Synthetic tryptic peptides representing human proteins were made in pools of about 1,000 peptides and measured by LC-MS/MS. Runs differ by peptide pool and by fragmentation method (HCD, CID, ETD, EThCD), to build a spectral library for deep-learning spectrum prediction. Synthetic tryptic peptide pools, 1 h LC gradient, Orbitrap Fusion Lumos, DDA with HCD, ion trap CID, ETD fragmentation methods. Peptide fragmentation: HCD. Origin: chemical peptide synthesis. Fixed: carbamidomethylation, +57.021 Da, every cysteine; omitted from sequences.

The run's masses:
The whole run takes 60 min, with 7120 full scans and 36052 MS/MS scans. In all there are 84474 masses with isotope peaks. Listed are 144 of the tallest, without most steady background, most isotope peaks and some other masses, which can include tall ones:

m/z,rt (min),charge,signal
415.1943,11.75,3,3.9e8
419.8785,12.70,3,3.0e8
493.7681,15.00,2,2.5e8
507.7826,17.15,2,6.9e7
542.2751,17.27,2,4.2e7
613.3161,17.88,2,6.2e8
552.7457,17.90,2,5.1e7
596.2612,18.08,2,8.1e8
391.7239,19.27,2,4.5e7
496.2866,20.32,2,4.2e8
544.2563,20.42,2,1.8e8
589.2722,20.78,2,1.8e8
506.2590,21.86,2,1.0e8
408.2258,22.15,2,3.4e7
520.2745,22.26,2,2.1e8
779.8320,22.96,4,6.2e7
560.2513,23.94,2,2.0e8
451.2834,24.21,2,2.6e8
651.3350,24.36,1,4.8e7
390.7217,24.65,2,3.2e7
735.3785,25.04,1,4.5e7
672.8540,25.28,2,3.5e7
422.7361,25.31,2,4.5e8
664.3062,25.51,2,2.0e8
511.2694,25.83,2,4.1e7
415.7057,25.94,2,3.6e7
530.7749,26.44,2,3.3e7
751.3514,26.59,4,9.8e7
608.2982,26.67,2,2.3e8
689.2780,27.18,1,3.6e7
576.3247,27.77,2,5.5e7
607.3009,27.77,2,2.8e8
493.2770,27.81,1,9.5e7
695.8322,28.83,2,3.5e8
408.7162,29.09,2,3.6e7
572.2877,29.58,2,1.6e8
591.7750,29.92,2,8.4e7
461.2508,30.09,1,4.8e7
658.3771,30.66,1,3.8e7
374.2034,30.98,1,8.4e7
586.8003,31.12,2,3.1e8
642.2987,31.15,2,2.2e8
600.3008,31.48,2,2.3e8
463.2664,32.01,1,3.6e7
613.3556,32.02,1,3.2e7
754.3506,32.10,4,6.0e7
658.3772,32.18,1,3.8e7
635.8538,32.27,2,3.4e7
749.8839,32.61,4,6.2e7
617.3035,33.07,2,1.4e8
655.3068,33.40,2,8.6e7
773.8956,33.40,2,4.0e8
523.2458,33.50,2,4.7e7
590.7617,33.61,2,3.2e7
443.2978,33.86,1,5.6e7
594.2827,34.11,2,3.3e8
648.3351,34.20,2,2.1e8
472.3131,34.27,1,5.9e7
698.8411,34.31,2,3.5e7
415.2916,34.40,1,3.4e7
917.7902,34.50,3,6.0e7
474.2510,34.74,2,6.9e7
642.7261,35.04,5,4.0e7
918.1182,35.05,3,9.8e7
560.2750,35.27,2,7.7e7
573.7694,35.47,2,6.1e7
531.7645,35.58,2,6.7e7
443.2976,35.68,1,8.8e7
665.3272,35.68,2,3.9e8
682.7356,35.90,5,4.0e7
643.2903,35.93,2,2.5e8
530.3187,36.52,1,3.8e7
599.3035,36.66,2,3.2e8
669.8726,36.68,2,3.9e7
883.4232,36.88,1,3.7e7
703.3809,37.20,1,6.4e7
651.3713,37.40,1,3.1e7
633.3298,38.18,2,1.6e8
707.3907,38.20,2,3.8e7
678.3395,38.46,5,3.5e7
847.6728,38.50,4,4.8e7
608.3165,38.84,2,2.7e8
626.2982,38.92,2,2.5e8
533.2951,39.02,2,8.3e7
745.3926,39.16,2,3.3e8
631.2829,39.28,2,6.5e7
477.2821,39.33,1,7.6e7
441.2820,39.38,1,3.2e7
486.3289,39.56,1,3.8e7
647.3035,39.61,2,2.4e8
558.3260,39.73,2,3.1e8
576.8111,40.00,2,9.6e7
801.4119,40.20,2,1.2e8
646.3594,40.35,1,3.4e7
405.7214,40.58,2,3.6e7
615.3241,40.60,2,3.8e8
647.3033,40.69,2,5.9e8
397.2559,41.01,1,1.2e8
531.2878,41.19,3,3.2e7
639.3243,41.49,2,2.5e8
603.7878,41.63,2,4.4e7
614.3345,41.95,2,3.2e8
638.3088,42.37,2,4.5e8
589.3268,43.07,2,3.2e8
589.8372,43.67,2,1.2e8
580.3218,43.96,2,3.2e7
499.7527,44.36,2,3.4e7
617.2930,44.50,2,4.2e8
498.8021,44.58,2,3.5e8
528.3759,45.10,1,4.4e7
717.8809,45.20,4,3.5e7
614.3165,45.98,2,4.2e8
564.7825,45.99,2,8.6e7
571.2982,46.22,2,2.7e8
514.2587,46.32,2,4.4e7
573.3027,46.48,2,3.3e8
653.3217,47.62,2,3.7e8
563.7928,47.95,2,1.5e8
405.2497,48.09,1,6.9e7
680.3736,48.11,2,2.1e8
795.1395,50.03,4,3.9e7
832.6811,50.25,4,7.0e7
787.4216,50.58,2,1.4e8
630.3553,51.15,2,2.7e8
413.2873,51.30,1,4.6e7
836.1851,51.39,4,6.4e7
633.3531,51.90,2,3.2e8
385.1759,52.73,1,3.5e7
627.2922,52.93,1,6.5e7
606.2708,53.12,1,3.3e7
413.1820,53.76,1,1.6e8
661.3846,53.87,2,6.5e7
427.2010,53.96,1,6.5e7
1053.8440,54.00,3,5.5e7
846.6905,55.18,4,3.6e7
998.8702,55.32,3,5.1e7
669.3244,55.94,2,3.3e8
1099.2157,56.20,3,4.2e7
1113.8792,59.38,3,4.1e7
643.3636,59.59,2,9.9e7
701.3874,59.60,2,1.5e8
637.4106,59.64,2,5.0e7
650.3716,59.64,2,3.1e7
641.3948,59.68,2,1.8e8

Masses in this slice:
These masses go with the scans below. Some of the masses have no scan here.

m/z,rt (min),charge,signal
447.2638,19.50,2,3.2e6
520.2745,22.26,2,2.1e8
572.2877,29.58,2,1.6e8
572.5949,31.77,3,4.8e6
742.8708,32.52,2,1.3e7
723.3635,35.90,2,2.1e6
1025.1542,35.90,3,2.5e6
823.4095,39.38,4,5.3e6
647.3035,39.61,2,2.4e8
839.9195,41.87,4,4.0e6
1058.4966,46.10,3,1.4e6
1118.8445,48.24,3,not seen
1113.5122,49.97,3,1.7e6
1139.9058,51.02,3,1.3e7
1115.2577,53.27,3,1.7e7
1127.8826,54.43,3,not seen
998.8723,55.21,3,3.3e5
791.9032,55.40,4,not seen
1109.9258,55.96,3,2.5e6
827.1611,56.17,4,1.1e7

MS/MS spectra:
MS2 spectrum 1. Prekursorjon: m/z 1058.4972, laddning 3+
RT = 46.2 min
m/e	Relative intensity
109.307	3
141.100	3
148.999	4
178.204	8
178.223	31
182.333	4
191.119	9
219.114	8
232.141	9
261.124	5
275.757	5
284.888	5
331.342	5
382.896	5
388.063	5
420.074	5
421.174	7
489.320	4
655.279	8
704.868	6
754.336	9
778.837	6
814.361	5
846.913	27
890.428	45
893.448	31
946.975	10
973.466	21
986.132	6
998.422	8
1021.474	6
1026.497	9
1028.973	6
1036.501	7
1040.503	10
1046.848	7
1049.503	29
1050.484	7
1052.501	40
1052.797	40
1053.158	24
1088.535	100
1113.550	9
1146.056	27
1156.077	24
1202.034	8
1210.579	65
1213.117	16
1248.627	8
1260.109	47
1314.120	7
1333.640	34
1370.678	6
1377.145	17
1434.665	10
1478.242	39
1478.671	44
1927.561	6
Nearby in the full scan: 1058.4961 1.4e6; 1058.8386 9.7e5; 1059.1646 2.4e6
Assignment: FASDSFVEDPWLSPKYDAQESQVSLDGR
Estimated probability: 90%
Other candidates: none
Peak assignments: 191.119 [a2] | 219.114 [b2] | 232.141 [y2] | 421.174 [b4] | 655.279 [b6] | 754.336 [b7] | 846.913 [y15++] | 890.428 [y16++] | 946.975 [y17++] | 973.466 [y9-NH3] | 998.422 [b9] | 1052.501 [precursor-H2O+++] | 1052.797 [precursor-NH3+++] | 1088.535 [y19++] | 1146.056 [y20++] | 1202.034 [y21-NH3++] | 1210.579 [y21++] | 1260.109 [y22++] | 1314.120 [b23++] | 1333.640 [y23++] | 1377.145 [y24++] | 1434.665 [y25++]

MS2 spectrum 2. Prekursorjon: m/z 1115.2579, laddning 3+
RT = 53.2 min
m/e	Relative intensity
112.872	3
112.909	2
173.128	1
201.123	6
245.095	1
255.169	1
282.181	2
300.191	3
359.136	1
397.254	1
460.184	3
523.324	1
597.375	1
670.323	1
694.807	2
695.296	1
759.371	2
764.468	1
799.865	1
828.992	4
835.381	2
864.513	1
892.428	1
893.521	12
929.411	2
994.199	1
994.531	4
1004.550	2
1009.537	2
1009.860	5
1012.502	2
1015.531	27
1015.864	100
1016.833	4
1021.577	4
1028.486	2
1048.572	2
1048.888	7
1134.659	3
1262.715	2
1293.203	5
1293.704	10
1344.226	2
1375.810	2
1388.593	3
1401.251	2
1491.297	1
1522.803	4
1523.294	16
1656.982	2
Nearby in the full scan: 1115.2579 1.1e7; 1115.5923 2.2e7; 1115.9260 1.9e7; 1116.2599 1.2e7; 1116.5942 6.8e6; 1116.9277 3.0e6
Assignment: SLVPM[+15.9949]NTPICVVCEAPLALQLQPQASLHLK
Estimated probability: 90%
Other candidates: none
Peak assignments: 173.128 [a2] | 201.123 [b2] | 282.181 [b3-H2O] | 300.191 [b3] | 359.136 [internal-PM[+15.9949]N] | 460.184 [internal-PM[+15.9949]NT] | 523.324 [internal-PLALQ] | 597.375 [y5] | 670.323 [internal-PM[+15.9949]NTPI] | 759.371 [b7] | 828.992 [y15++] | 864.513 [y16++] | 893.521 [y8] | 1004.550 [y9-NH3] | 1015.531 [y27+++] | 1021.577 [y9] | 1134.659 [y10] | 1262.715 [y11] | 1293.203 [y23++] | 1293.704 [y23++ M+1] | 1375.810 [y12] | 1522.803 [y27++] | 1656.982 [y15]

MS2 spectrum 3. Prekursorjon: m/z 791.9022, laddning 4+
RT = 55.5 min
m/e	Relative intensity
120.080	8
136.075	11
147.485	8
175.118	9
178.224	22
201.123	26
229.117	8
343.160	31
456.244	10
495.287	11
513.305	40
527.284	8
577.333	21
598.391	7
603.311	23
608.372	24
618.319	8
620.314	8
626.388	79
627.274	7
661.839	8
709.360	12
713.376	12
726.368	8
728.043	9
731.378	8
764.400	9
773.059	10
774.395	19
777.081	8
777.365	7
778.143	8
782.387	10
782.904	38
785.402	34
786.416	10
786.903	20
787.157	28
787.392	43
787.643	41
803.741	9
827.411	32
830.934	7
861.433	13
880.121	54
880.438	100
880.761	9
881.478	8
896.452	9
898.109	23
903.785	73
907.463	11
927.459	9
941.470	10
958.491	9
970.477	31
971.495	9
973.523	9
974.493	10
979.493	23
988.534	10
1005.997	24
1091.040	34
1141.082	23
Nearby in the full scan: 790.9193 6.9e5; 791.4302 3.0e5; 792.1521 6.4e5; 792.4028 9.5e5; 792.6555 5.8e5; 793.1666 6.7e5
Assignment: DLNLAGTAEVGLAGYFM[+15.9949]DHTVAFRDLPVR
Estimated probability: 90%
Other candidates: none
Peak assignments: 120.080 [imm F] | 136.075 [imm Y] | 175.118 [y1] | 201.123 [a2] | 229.117 [b2] | 343.160 [b3] | 456.244 [b4] | 527.284 [b5] | 713.376 [y12++] | 786.903 [y13++] | 787.392 [precursor-H2O++++] | 787.643 [precursor-NH3++++] | 803.741 [y21+++] | 827.411 [y22+++] | 880.121 [y24+++] | 903.785 [y25+++] | 941.470 [y26+++] | 970.477 [y16++] | 979.493 [y27+++] | 1005.997 [y17++] | 1091.040 [y19++]

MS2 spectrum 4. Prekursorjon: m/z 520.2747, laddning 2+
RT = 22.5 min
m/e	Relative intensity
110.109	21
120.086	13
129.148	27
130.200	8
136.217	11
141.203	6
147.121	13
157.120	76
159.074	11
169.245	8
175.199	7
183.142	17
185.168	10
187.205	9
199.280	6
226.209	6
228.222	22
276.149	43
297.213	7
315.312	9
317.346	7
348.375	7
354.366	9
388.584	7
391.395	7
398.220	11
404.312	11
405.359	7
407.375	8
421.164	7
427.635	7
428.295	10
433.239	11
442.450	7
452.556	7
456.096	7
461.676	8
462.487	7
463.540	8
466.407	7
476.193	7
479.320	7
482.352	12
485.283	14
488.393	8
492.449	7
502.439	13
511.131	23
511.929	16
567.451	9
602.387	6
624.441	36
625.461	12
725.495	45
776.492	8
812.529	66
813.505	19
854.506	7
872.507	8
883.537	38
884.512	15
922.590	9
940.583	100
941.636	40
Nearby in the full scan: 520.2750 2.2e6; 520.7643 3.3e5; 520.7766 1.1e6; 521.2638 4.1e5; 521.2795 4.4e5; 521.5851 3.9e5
Assignment: none found

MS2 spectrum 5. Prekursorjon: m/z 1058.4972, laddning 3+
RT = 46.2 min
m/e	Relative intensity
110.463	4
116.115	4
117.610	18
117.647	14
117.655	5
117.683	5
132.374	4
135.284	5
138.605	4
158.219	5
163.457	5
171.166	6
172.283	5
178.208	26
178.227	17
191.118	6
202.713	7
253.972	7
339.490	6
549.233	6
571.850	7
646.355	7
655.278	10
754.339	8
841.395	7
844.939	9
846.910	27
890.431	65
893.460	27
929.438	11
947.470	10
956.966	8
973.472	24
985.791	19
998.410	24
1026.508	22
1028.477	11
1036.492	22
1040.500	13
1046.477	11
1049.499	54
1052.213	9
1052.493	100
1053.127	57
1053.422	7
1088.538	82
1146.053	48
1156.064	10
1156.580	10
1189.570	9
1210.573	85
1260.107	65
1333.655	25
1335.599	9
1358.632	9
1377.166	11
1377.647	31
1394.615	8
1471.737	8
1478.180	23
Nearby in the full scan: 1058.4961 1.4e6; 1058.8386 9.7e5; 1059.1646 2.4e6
Same precursor as scan 1 and at about the same time. The peaks in common include scan 1's y15++, y16++, y19++, y20++, y21++, y22++, y23++ and y24++.
Assignment: FASDSFVEDPWLSPKYDAQESQVSLDGR
Estimated probability: 90%
Other candidates: none
Peak assignments: 191.118 [a2] | 646.355 [y6] | 655.278 [b6] | 754.339 [b7] | 846.910 [y15++] | 890.431 [y16++] | 973.472 [y9-NH3] | 985.791 [y26+++] | 998.410 [b9] | 1028.477 [b18++] | 1052.493 [precursor-H2O+++] | 1088.538 [y19++] | 1146.053 [y20++] | 1189.570 [y11] | 1210.573 [y21++] | 1260.107 [y22++] | 1333.655 [y23++] | 1377.166 [y24++] | 1377.647 [y24++ M+1] | 1394.615 [b12] | 1478.180 [y26++]

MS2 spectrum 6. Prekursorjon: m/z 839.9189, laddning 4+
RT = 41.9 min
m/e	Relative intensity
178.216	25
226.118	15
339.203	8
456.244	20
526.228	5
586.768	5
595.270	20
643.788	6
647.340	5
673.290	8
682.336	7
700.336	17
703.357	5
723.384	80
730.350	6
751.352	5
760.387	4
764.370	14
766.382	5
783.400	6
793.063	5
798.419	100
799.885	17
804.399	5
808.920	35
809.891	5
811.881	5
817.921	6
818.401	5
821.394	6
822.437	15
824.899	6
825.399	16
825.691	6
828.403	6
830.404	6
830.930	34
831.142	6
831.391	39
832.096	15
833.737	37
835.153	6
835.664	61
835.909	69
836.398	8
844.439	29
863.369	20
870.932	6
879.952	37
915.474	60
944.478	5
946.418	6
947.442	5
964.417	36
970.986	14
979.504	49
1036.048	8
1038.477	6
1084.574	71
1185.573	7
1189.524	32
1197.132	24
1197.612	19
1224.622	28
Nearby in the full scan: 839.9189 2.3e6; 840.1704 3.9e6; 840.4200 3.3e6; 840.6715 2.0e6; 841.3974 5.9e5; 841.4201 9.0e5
Assignment: GWIPRLLEDFGDGGAFPEIHVAQYPLDMGR
Estimated probability: 60%
Other candidates: none
Peak assignments: 700.336 [b12++] | 804.399 [y14-H2O++] | 835.664 [precursor-NH3++++] | 835.909 [precursor-NH3++++ M+1] | 970.986 [b18-NH3++] | 979.504 [y8] | 1036.048 [b19++]

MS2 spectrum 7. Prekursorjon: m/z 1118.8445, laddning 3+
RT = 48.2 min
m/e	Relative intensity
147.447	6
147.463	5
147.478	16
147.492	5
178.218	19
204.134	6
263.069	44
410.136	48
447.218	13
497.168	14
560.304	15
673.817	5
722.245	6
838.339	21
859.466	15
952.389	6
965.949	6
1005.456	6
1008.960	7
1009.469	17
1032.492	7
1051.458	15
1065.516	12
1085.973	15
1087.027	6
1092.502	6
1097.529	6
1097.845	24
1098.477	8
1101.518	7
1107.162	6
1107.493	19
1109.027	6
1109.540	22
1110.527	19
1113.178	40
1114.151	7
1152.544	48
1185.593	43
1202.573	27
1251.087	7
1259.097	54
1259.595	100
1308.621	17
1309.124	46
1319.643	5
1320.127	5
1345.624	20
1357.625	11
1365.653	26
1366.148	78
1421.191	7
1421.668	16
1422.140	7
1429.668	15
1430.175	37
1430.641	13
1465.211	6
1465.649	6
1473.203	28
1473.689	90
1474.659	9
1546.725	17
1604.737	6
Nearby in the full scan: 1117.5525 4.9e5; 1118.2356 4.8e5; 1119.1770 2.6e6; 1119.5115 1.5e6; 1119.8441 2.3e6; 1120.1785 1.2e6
Assignment: M[+15.9949]DFSQNVNVSSLSGHNYLCPNDWLLNEGK
Estimated probability: 99%
Other candidates: none
Peak assignments: 204.134 [y2] | 263.069 [b2] | 410.136 [b3] | 447.218 [y4] | 497.168 [b4] | 560.304 [y5] | 722.245 [b6-NH3] | 838.339 [b7] | 859.466 [y7] | 952.389 [b8] | 1005.456 [b18++] | 1008.960 [y17++] | 1051.458 [b9] | 1065.516 [y18++] | 1109.027 [y19++] | 1113.178 [precursor-NH3+++] | 1152.544 [y20++] | 1185.593 [y10] | 1259.097 [y22++] | 1259.595 [y22++ M+1] | 1308.621 [y23++] | 1309.124 [y23++ M+1] | 1345.624 [y11] | 1365.653 [y24++] | 1366.148 [y24++ M+1] | 1421.191 [y25-NH3++] | 1429.668 [y25++] | 1430.175 [y25++ M+1] | 1465.649 [b14-NH3] | 1473.203 [y26++] | 1473.689 [y26++ M+1] | 1546.725 [y27++] | 1604.737 [b28++]

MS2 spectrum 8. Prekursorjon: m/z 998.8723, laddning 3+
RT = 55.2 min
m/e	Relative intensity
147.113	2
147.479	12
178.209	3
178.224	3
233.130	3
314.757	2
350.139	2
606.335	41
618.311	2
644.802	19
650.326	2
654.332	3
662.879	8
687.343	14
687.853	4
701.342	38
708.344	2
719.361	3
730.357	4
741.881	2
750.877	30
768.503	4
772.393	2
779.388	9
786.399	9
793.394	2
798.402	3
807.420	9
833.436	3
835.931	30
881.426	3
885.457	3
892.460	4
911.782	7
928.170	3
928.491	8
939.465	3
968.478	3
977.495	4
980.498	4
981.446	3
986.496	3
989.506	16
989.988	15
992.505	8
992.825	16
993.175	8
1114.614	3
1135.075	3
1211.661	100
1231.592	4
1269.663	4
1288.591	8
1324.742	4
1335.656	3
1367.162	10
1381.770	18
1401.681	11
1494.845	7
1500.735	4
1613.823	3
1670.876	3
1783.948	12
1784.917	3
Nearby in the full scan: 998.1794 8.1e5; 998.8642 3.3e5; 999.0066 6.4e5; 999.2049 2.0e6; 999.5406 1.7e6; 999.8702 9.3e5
Assignment: ALGHGAFGEVYEGLVIGLPGDSSPLQVAIK
Estimated probability: 90%
Other candidates: none
Peak assignments: 147.113 [y1] | 350.139 [internal-YEG] | 606.335 [y12++] | 644.802 [b13++] | 654.332 [b7] | 662.879 [y13++] | 701.342 [b14++] | 741.881 [b15-H2O++] | 750.877 [b15++] | 768.503 [y7] | 798.402 [b16-H2O++] | 807.420 [b16++] | 835.931 [b17++] | 892.460 [b18++] | 939.465 [b10] | 993.175 [precursor-NH3+++] | 1114.614 [y11] | 1211.661 [y12] | 1231.592 [b12] | 1288.591 [b13] | 1324.742 [y13] | 1381.770 [y14] | 1401.681 [b14] | 1494.845 [y15] | 1500.735 [b15] | 1613.823 [b16] | 1670.876 [b17] | 1783.948 [b18]

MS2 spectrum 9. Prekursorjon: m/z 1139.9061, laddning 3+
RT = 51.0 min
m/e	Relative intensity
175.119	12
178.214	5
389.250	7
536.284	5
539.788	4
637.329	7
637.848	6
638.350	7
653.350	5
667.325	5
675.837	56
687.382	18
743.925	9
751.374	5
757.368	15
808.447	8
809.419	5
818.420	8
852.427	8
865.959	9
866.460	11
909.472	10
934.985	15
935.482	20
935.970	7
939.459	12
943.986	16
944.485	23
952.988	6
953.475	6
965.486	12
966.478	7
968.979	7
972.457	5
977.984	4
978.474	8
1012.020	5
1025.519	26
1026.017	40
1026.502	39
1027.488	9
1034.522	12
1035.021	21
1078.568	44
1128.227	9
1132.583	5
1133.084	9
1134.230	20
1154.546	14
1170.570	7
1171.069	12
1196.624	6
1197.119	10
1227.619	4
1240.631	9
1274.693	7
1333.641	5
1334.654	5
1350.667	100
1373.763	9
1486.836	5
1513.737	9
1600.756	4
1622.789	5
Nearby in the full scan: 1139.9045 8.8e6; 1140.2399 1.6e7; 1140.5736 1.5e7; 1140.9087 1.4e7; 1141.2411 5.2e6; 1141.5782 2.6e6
Assignment: RQQELYFLPVVIEDSSYPVQSSTNTM[+15.9949]TIR
Estimated probability: 99%
Other candidates: none
Peak assignments: 175.119 [y1] | 389.250 [y3] | 536.284 [y4] | 539.788 [b8++] | 637.329 [y5] | 637.848 [b10++] | 638.350 [b10++ M+1] | 653.350 [internal-PVVIED] | 667.325 [y12-NH3++] | 675.837 [y12++] | 687.382 [b11++] | 743.925 [b12++] | 751.374 [y6] | 757.368 [y13++] | 808.447 [b13++] | 818.420 [b6] | 852.427 [y7] | 865.959 [b14++] | 866.460 [b14++ M+1] | 909.472 [b15++] | 939.459 [y8] | 943.986 [b16-H2O++] | 944.485 [b16-NH3++] | 952.988 [b16++] | 953.475 [b16++ M+1] | 965.486 [b7] | 966.478 [b7 M+1] | 1025.519 [b17-H2O++] | 1026.017 [b17-NH3++] | 1026.502 [y9] | 1027.488 [y9 M+1] | 1034.522 [b17++] | 1035.021 [b17++ M+1] | 1078.568 [b8] | 1132.583 [b19++] | 1133.084 [b19++ M+1] | 1134.230 [precursor-NH3+++] | 1154.546 [y10] | 1170.570 [y21++] | 1171.069 [y21++ M+1] | 1196.624 [b20++] | 1197.119 [b20++ M+1] | 1274.693 [b10] | 1333.641 [y12-NH3] | 1334.654 [y12-NH3 M+1] | 1350.667 [y12] | 1373.763 [b11] | 1486.836 [b12] | 1513.737 [y13] | 1600.756 [y14] | 1622.789 [y28-NH3++]

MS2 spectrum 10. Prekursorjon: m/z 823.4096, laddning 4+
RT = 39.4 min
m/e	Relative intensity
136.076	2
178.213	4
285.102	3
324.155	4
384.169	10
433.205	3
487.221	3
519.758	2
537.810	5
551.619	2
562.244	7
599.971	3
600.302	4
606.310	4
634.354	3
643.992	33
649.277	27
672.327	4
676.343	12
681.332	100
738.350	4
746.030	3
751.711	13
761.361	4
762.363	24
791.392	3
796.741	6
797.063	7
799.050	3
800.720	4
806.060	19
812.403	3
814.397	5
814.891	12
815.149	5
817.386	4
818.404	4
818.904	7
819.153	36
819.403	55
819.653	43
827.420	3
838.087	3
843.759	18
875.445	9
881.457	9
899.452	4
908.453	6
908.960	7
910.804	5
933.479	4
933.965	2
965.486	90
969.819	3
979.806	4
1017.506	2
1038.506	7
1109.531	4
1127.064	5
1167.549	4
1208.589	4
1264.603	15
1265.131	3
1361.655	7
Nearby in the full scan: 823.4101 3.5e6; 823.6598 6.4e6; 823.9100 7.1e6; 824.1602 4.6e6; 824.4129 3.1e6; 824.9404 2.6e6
Assignment: SSDVDPGLLPLPGPALVGEGGPSSAGTVWGESER
Estimated probability: 25%
Other candidates: none
Peak assignments: 818.904 [precursor-H2O++++] | 819.153 [precursor-NH3++++] | 819.403 [precursor-NH3++++ M+1] | 819.653 [precursor-NH3++++ M+2]

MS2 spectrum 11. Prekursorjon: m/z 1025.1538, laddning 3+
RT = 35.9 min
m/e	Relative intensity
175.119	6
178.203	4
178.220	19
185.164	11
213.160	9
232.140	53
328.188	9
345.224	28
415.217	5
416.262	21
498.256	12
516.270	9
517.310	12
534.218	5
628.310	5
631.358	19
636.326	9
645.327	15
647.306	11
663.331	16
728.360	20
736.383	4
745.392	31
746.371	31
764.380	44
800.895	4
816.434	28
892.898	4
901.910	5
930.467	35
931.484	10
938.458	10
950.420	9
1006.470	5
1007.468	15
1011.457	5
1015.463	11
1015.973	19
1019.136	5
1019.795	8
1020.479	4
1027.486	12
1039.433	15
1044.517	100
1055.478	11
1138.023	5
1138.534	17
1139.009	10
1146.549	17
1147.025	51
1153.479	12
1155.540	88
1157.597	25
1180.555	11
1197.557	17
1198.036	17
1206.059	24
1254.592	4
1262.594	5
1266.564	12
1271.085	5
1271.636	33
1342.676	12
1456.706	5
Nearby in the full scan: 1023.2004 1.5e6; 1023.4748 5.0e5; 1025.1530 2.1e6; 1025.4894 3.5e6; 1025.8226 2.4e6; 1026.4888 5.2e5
Assignment: LVDSTFTPSSYSSTGSNANINNANNTALGR
Estimated probability: 99%
Other candidates: none
Peak assignments: 175.119 [y1] | 185.164 [a2] | 213.160 [b2] | 232.140 [y2] | 328.188 [b3] | 345.224 [y3] | 415.217 [b4] | 416.262 [y4] | 498.256 [b5-H2O] | 516.270 [b5] | 517.310 [y5] | 631.358 [y6] | 636.326 [y12++] | 645.327 [b6-H2O] | 663.331 [b6] | 728.360 [y7-NH3] | 736.383 [a7] | 745.392 [y7] | 746.371 [b7-H2O] | 764.380 [b7] | 800.895 [y16++] | 816.434 [y8] | 930.467 [y9] | 931.484 [y9 M+1] | 938.458 [y19++] | 1011.457 [y20-NH3++] | 1019.136 [precursor-H2O+++] | 1027.486 [y10-NH3] | 1044.517 [y10] | 1146.549 [y23-H2O++] | 1147.025 [y23-NH3++] | 1155.540 [y23++] | 1157.597 [y11] | 1180.555 [b11-H2O] | 1197.557 [y24-NH3++] | 1206.059 [y24++] | 1271.085 [y25-NH3++] | 1271.636 [y12] | 1342.676 [y13] | 1456.706 [y14]

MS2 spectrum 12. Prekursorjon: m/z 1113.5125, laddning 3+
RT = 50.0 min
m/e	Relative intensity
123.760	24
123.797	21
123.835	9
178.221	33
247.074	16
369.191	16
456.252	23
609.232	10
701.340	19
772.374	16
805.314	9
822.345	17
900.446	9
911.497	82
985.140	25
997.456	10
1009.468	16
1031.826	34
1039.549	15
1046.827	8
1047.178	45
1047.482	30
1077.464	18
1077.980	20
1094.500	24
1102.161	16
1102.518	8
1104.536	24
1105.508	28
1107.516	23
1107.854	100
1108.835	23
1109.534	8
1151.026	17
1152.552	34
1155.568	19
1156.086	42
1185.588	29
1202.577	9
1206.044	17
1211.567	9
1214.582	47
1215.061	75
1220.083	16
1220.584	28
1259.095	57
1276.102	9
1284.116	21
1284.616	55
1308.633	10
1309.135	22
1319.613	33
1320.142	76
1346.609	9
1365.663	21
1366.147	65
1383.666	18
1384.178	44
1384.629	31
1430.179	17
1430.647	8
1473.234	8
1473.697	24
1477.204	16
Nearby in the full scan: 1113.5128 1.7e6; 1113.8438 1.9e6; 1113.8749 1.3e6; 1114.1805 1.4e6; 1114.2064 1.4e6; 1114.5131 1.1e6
Compared with scan 7, the neutral mass is about 16.00 Da lighter. The peaks in common include that scan's y10, y20++, y22++, y23++ and y24++. Moved by the same mass, divided by the ion's charge: scan 7's b2 to 247.074, b7 to 822.345, b18++ to 997.456.
Assignment: MDFSQNVNVSSLSGHNYLCPNDWLLNEGK
Estimated probability: 90%
Other candidates: none
Peak assignments: 247.074 [b2] | 609.232 [b5] | 805.314 [b7-NH3] | 822.345 [b7] | 997.456 [b18++] | 1077.464 [b19++] | 1077.980 [b19++ M+1] | 1107.516 [precursor-H2O+++] | 1107.854 [precursor-NH3+++] | 1152.552 [y20++] | 1185.588 [y10] | 1259.095 [y22++] | 1308.633 [y23++] | 1309.135 [y23++ M+1] | 1365.663 [y24++] | 1366.147 [y24++ M+1]
Probably mixed in: LSWWQAQESCEQQFGHLALQPPDGVLASR, 3+, precursor 1113.54. Ions: 701.340 [b5] | 772.374 [b6] | 900.446 [b7] | 911.497 [y9] | 1039.549 [y10]

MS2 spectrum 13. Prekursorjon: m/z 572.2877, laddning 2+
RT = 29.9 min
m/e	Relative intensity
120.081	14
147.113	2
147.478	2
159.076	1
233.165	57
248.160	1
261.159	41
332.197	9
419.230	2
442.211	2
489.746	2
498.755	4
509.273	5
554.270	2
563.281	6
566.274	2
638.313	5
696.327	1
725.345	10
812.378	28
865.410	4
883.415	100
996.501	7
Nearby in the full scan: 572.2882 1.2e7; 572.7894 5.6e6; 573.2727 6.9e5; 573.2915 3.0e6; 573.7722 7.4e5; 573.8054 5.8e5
Assignment: no peptide assigned

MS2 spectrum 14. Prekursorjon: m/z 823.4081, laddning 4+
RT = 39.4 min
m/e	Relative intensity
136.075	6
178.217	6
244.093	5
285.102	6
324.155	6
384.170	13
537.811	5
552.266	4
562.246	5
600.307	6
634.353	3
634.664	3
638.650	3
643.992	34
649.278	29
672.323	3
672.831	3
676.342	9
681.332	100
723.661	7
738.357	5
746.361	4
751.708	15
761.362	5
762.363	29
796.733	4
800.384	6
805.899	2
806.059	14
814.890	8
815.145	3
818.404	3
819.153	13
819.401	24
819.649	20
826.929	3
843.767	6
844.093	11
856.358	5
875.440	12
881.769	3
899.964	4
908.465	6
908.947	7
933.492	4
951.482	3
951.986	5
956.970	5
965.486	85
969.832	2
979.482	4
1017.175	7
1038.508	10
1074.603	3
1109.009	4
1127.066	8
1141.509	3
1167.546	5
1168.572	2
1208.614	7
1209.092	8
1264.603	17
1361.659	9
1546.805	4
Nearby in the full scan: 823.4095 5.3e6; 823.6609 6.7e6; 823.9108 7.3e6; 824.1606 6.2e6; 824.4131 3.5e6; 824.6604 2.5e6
Assignment: SSDVDPGLLPLPGPALVGEGGPSSAGTVWGESER
Estimated probability: 45%
Other candidates: YSGVNQSMLFDKLITNTAEAVLQKMDDMK (confidence 10%)
Peak assignments, taking the likeliest candidate: 672.831 [y13-H2O++] | 819.153 [precursor-NH3++++] | 819.401 [precursor-NH3++++ M+1] | 819.649 [precursor-NH3++++ M+2]

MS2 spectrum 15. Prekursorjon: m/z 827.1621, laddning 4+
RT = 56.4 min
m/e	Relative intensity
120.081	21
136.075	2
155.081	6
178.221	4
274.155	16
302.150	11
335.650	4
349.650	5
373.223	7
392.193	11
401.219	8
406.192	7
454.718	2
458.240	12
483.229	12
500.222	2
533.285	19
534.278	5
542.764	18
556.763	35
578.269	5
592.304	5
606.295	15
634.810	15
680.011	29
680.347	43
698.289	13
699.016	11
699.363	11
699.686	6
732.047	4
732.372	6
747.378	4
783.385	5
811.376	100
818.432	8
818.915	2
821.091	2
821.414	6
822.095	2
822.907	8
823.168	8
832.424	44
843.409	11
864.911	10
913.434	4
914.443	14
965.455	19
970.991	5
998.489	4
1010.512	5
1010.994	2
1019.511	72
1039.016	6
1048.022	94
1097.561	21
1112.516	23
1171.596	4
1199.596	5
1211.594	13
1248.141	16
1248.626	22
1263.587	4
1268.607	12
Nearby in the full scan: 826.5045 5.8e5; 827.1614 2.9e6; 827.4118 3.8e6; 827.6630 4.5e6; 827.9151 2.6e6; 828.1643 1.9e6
Assignment: SWQKIQEPNTFPAILRSMCGYQTFFAGK
Estimated probability: 45%
Other candidates: none
Peak assignments: 120.081 [imm F] | 136.075 [imm Y] | 680.347 [b11++] | 732.372 [y19+++] | 822.907 [precursor-NH3++++] | 823.168 [precursor-NH3++++ M+1] | 965.455 [y17-NH3++] | 1039.016 [y18-NH3++]

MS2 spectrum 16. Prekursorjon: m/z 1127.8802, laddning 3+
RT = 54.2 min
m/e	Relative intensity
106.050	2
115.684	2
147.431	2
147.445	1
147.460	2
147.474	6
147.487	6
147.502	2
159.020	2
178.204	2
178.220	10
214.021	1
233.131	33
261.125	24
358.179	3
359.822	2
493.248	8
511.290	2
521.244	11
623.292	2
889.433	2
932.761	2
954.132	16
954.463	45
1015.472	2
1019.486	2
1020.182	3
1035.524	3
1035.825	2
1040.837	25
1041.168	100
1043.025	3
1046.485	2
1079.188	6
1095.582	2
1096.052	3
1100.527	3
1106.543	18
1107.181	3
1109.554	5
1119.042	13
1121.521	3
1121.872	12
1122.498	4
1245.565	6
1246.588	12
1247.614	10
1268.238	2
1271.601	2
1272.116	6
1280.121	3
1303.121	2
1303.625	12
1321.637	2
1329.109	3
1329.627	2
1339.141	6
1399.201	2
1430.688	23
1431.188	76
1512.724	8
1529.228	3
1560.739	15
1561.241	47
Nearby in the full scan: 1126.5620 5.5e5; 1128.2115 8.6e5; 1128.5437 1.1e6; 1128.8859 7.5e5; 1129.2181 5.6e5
Assignment: M[+15.9949]LPYPSALGDQYWEEILLPKNGENVETMK
Estimated probability: 90%
Other candidates: none
Peak assignments: 233.131 [a2] | 261.125 [b2] | 358.179 [b3] | 493.248 [a4] | 521.244 [b4] | 889.433 [b8] | 1041.168 [y27+++] | 1106.543 [precursor-CH4SO+++] | 1121.872 [precursor-H2O+++] | 1246.588 [y11] | 1303.625 [y22++] | 1339.141 [y23++] | 1431.188 [y25++] | 1512.724 [y26++] | 1561.241 [y27++]

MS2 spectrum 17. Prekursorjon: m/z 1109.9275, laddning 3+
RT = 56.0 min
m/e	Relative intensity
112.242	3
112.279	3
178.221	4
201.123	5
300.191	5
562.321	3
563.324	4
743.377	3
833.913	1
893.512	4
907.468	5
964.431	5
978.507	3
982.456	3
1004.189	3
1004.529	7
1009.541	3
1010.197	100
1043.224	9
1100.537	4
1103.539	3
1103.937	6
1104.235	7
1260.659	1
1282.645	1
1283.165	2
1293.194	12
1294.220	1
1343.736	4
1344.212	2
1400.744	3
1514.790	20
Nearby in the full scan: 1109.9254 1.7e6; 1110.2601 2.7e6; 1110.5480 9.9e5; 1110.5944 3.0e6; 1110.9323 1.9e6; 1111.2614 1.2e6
Against scan 2, the neutral mass is about 15.99 Da lighter. Shared peaks include scan 2's b2, b3, y8 and y23++. Moved by the same mass, divided by the ion's charge: scan 2's b7 to 743.377, y27++ to 1514.790, y27+++ to 1010.197.
Assignment: SLVPMNTPICVVCEAPLALQLQPQASLHLK
Estimated probability: 60%
Other candidates: none
Peak assignments: 201.123 [b2] | 300.191 [b3] | 743.377 [b7] | 893.512 [y8] | 1010.197 [y27+++] | 1043.224 [y28+++] | 1104.235 [precursor-NH3+++] | 1293.194 [y23++] | 1343.736 [y24++] | 1400.744 [y25++] | 1514.790 [y27++]

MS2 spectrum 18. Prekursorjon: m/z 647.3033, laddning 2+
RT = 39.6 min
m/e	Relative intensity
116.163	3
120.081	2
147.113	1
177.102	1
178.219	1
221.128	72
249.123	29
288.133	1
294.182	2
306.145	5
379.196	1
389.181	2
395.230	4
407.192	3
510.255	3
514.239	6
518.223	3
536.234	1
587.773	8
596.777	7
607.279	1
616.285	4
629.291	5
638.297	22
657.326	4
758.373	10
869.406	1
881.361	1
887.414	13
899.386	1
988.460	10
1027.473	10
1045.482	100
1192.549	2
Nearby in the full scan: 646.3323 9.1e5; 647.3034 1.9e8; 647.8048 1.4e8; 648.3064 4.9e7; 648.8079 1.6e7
Assignment: no confident match

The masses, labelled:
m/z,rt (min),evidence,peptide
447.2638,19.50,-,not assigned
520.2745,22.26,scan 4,not assigned
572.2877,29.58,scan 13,not assigned
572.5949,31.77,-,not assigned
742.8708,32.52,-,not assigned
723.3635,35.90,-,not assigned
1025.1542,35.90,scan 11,LVDSTFTPSSYSSTGSNANINNANNTALGR
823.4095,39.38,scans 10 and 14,SSDVDPGLLPLPGPALVGEGGPSSAGTVWGESER (only a guess)
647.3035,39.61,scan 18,not assigned
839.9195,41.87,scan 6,GWIPRLLEDFGDGGAFPEIHVAQYPLDMGR (uncertain)
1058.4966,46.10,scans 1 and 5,FASDSFVEDPWLSPKYDAQESQVSLDGR
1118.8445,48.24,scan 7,M[+15.9949]DFSQNVNVSSLSGHNYLCPNDWLLNEGK
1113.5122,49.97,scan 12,MDFSQNVNVSSLSGHNYLCPNDWLLNEGK
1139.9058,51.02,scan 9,RQQELYFLPVVIEDSSYPVQSSTNTM[+15.9949]TIR
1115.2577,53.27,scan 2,SLVPM[+15.9949]NTPICVVCEAPLALQLQPQASLHLK
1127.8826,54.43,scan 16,M[+15.9949]LPYPSALGDQYWEEILLPKNGENVETMK
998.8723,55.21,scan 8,ALGHGAFGEVYEGLVIGLPGDSSPLQVAIK
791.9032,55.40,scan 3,DLNLAGTAEVGLAGYFM[+15.9949]DHTVAFRDLPVR
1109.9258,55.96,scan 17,SLVPMNTPICVVCEAPLALQLQPQASLHLK (uncertain)
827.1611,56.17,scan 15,SWQKIQEPNTFPAILRSMCGYQTFFAGK (only a guess)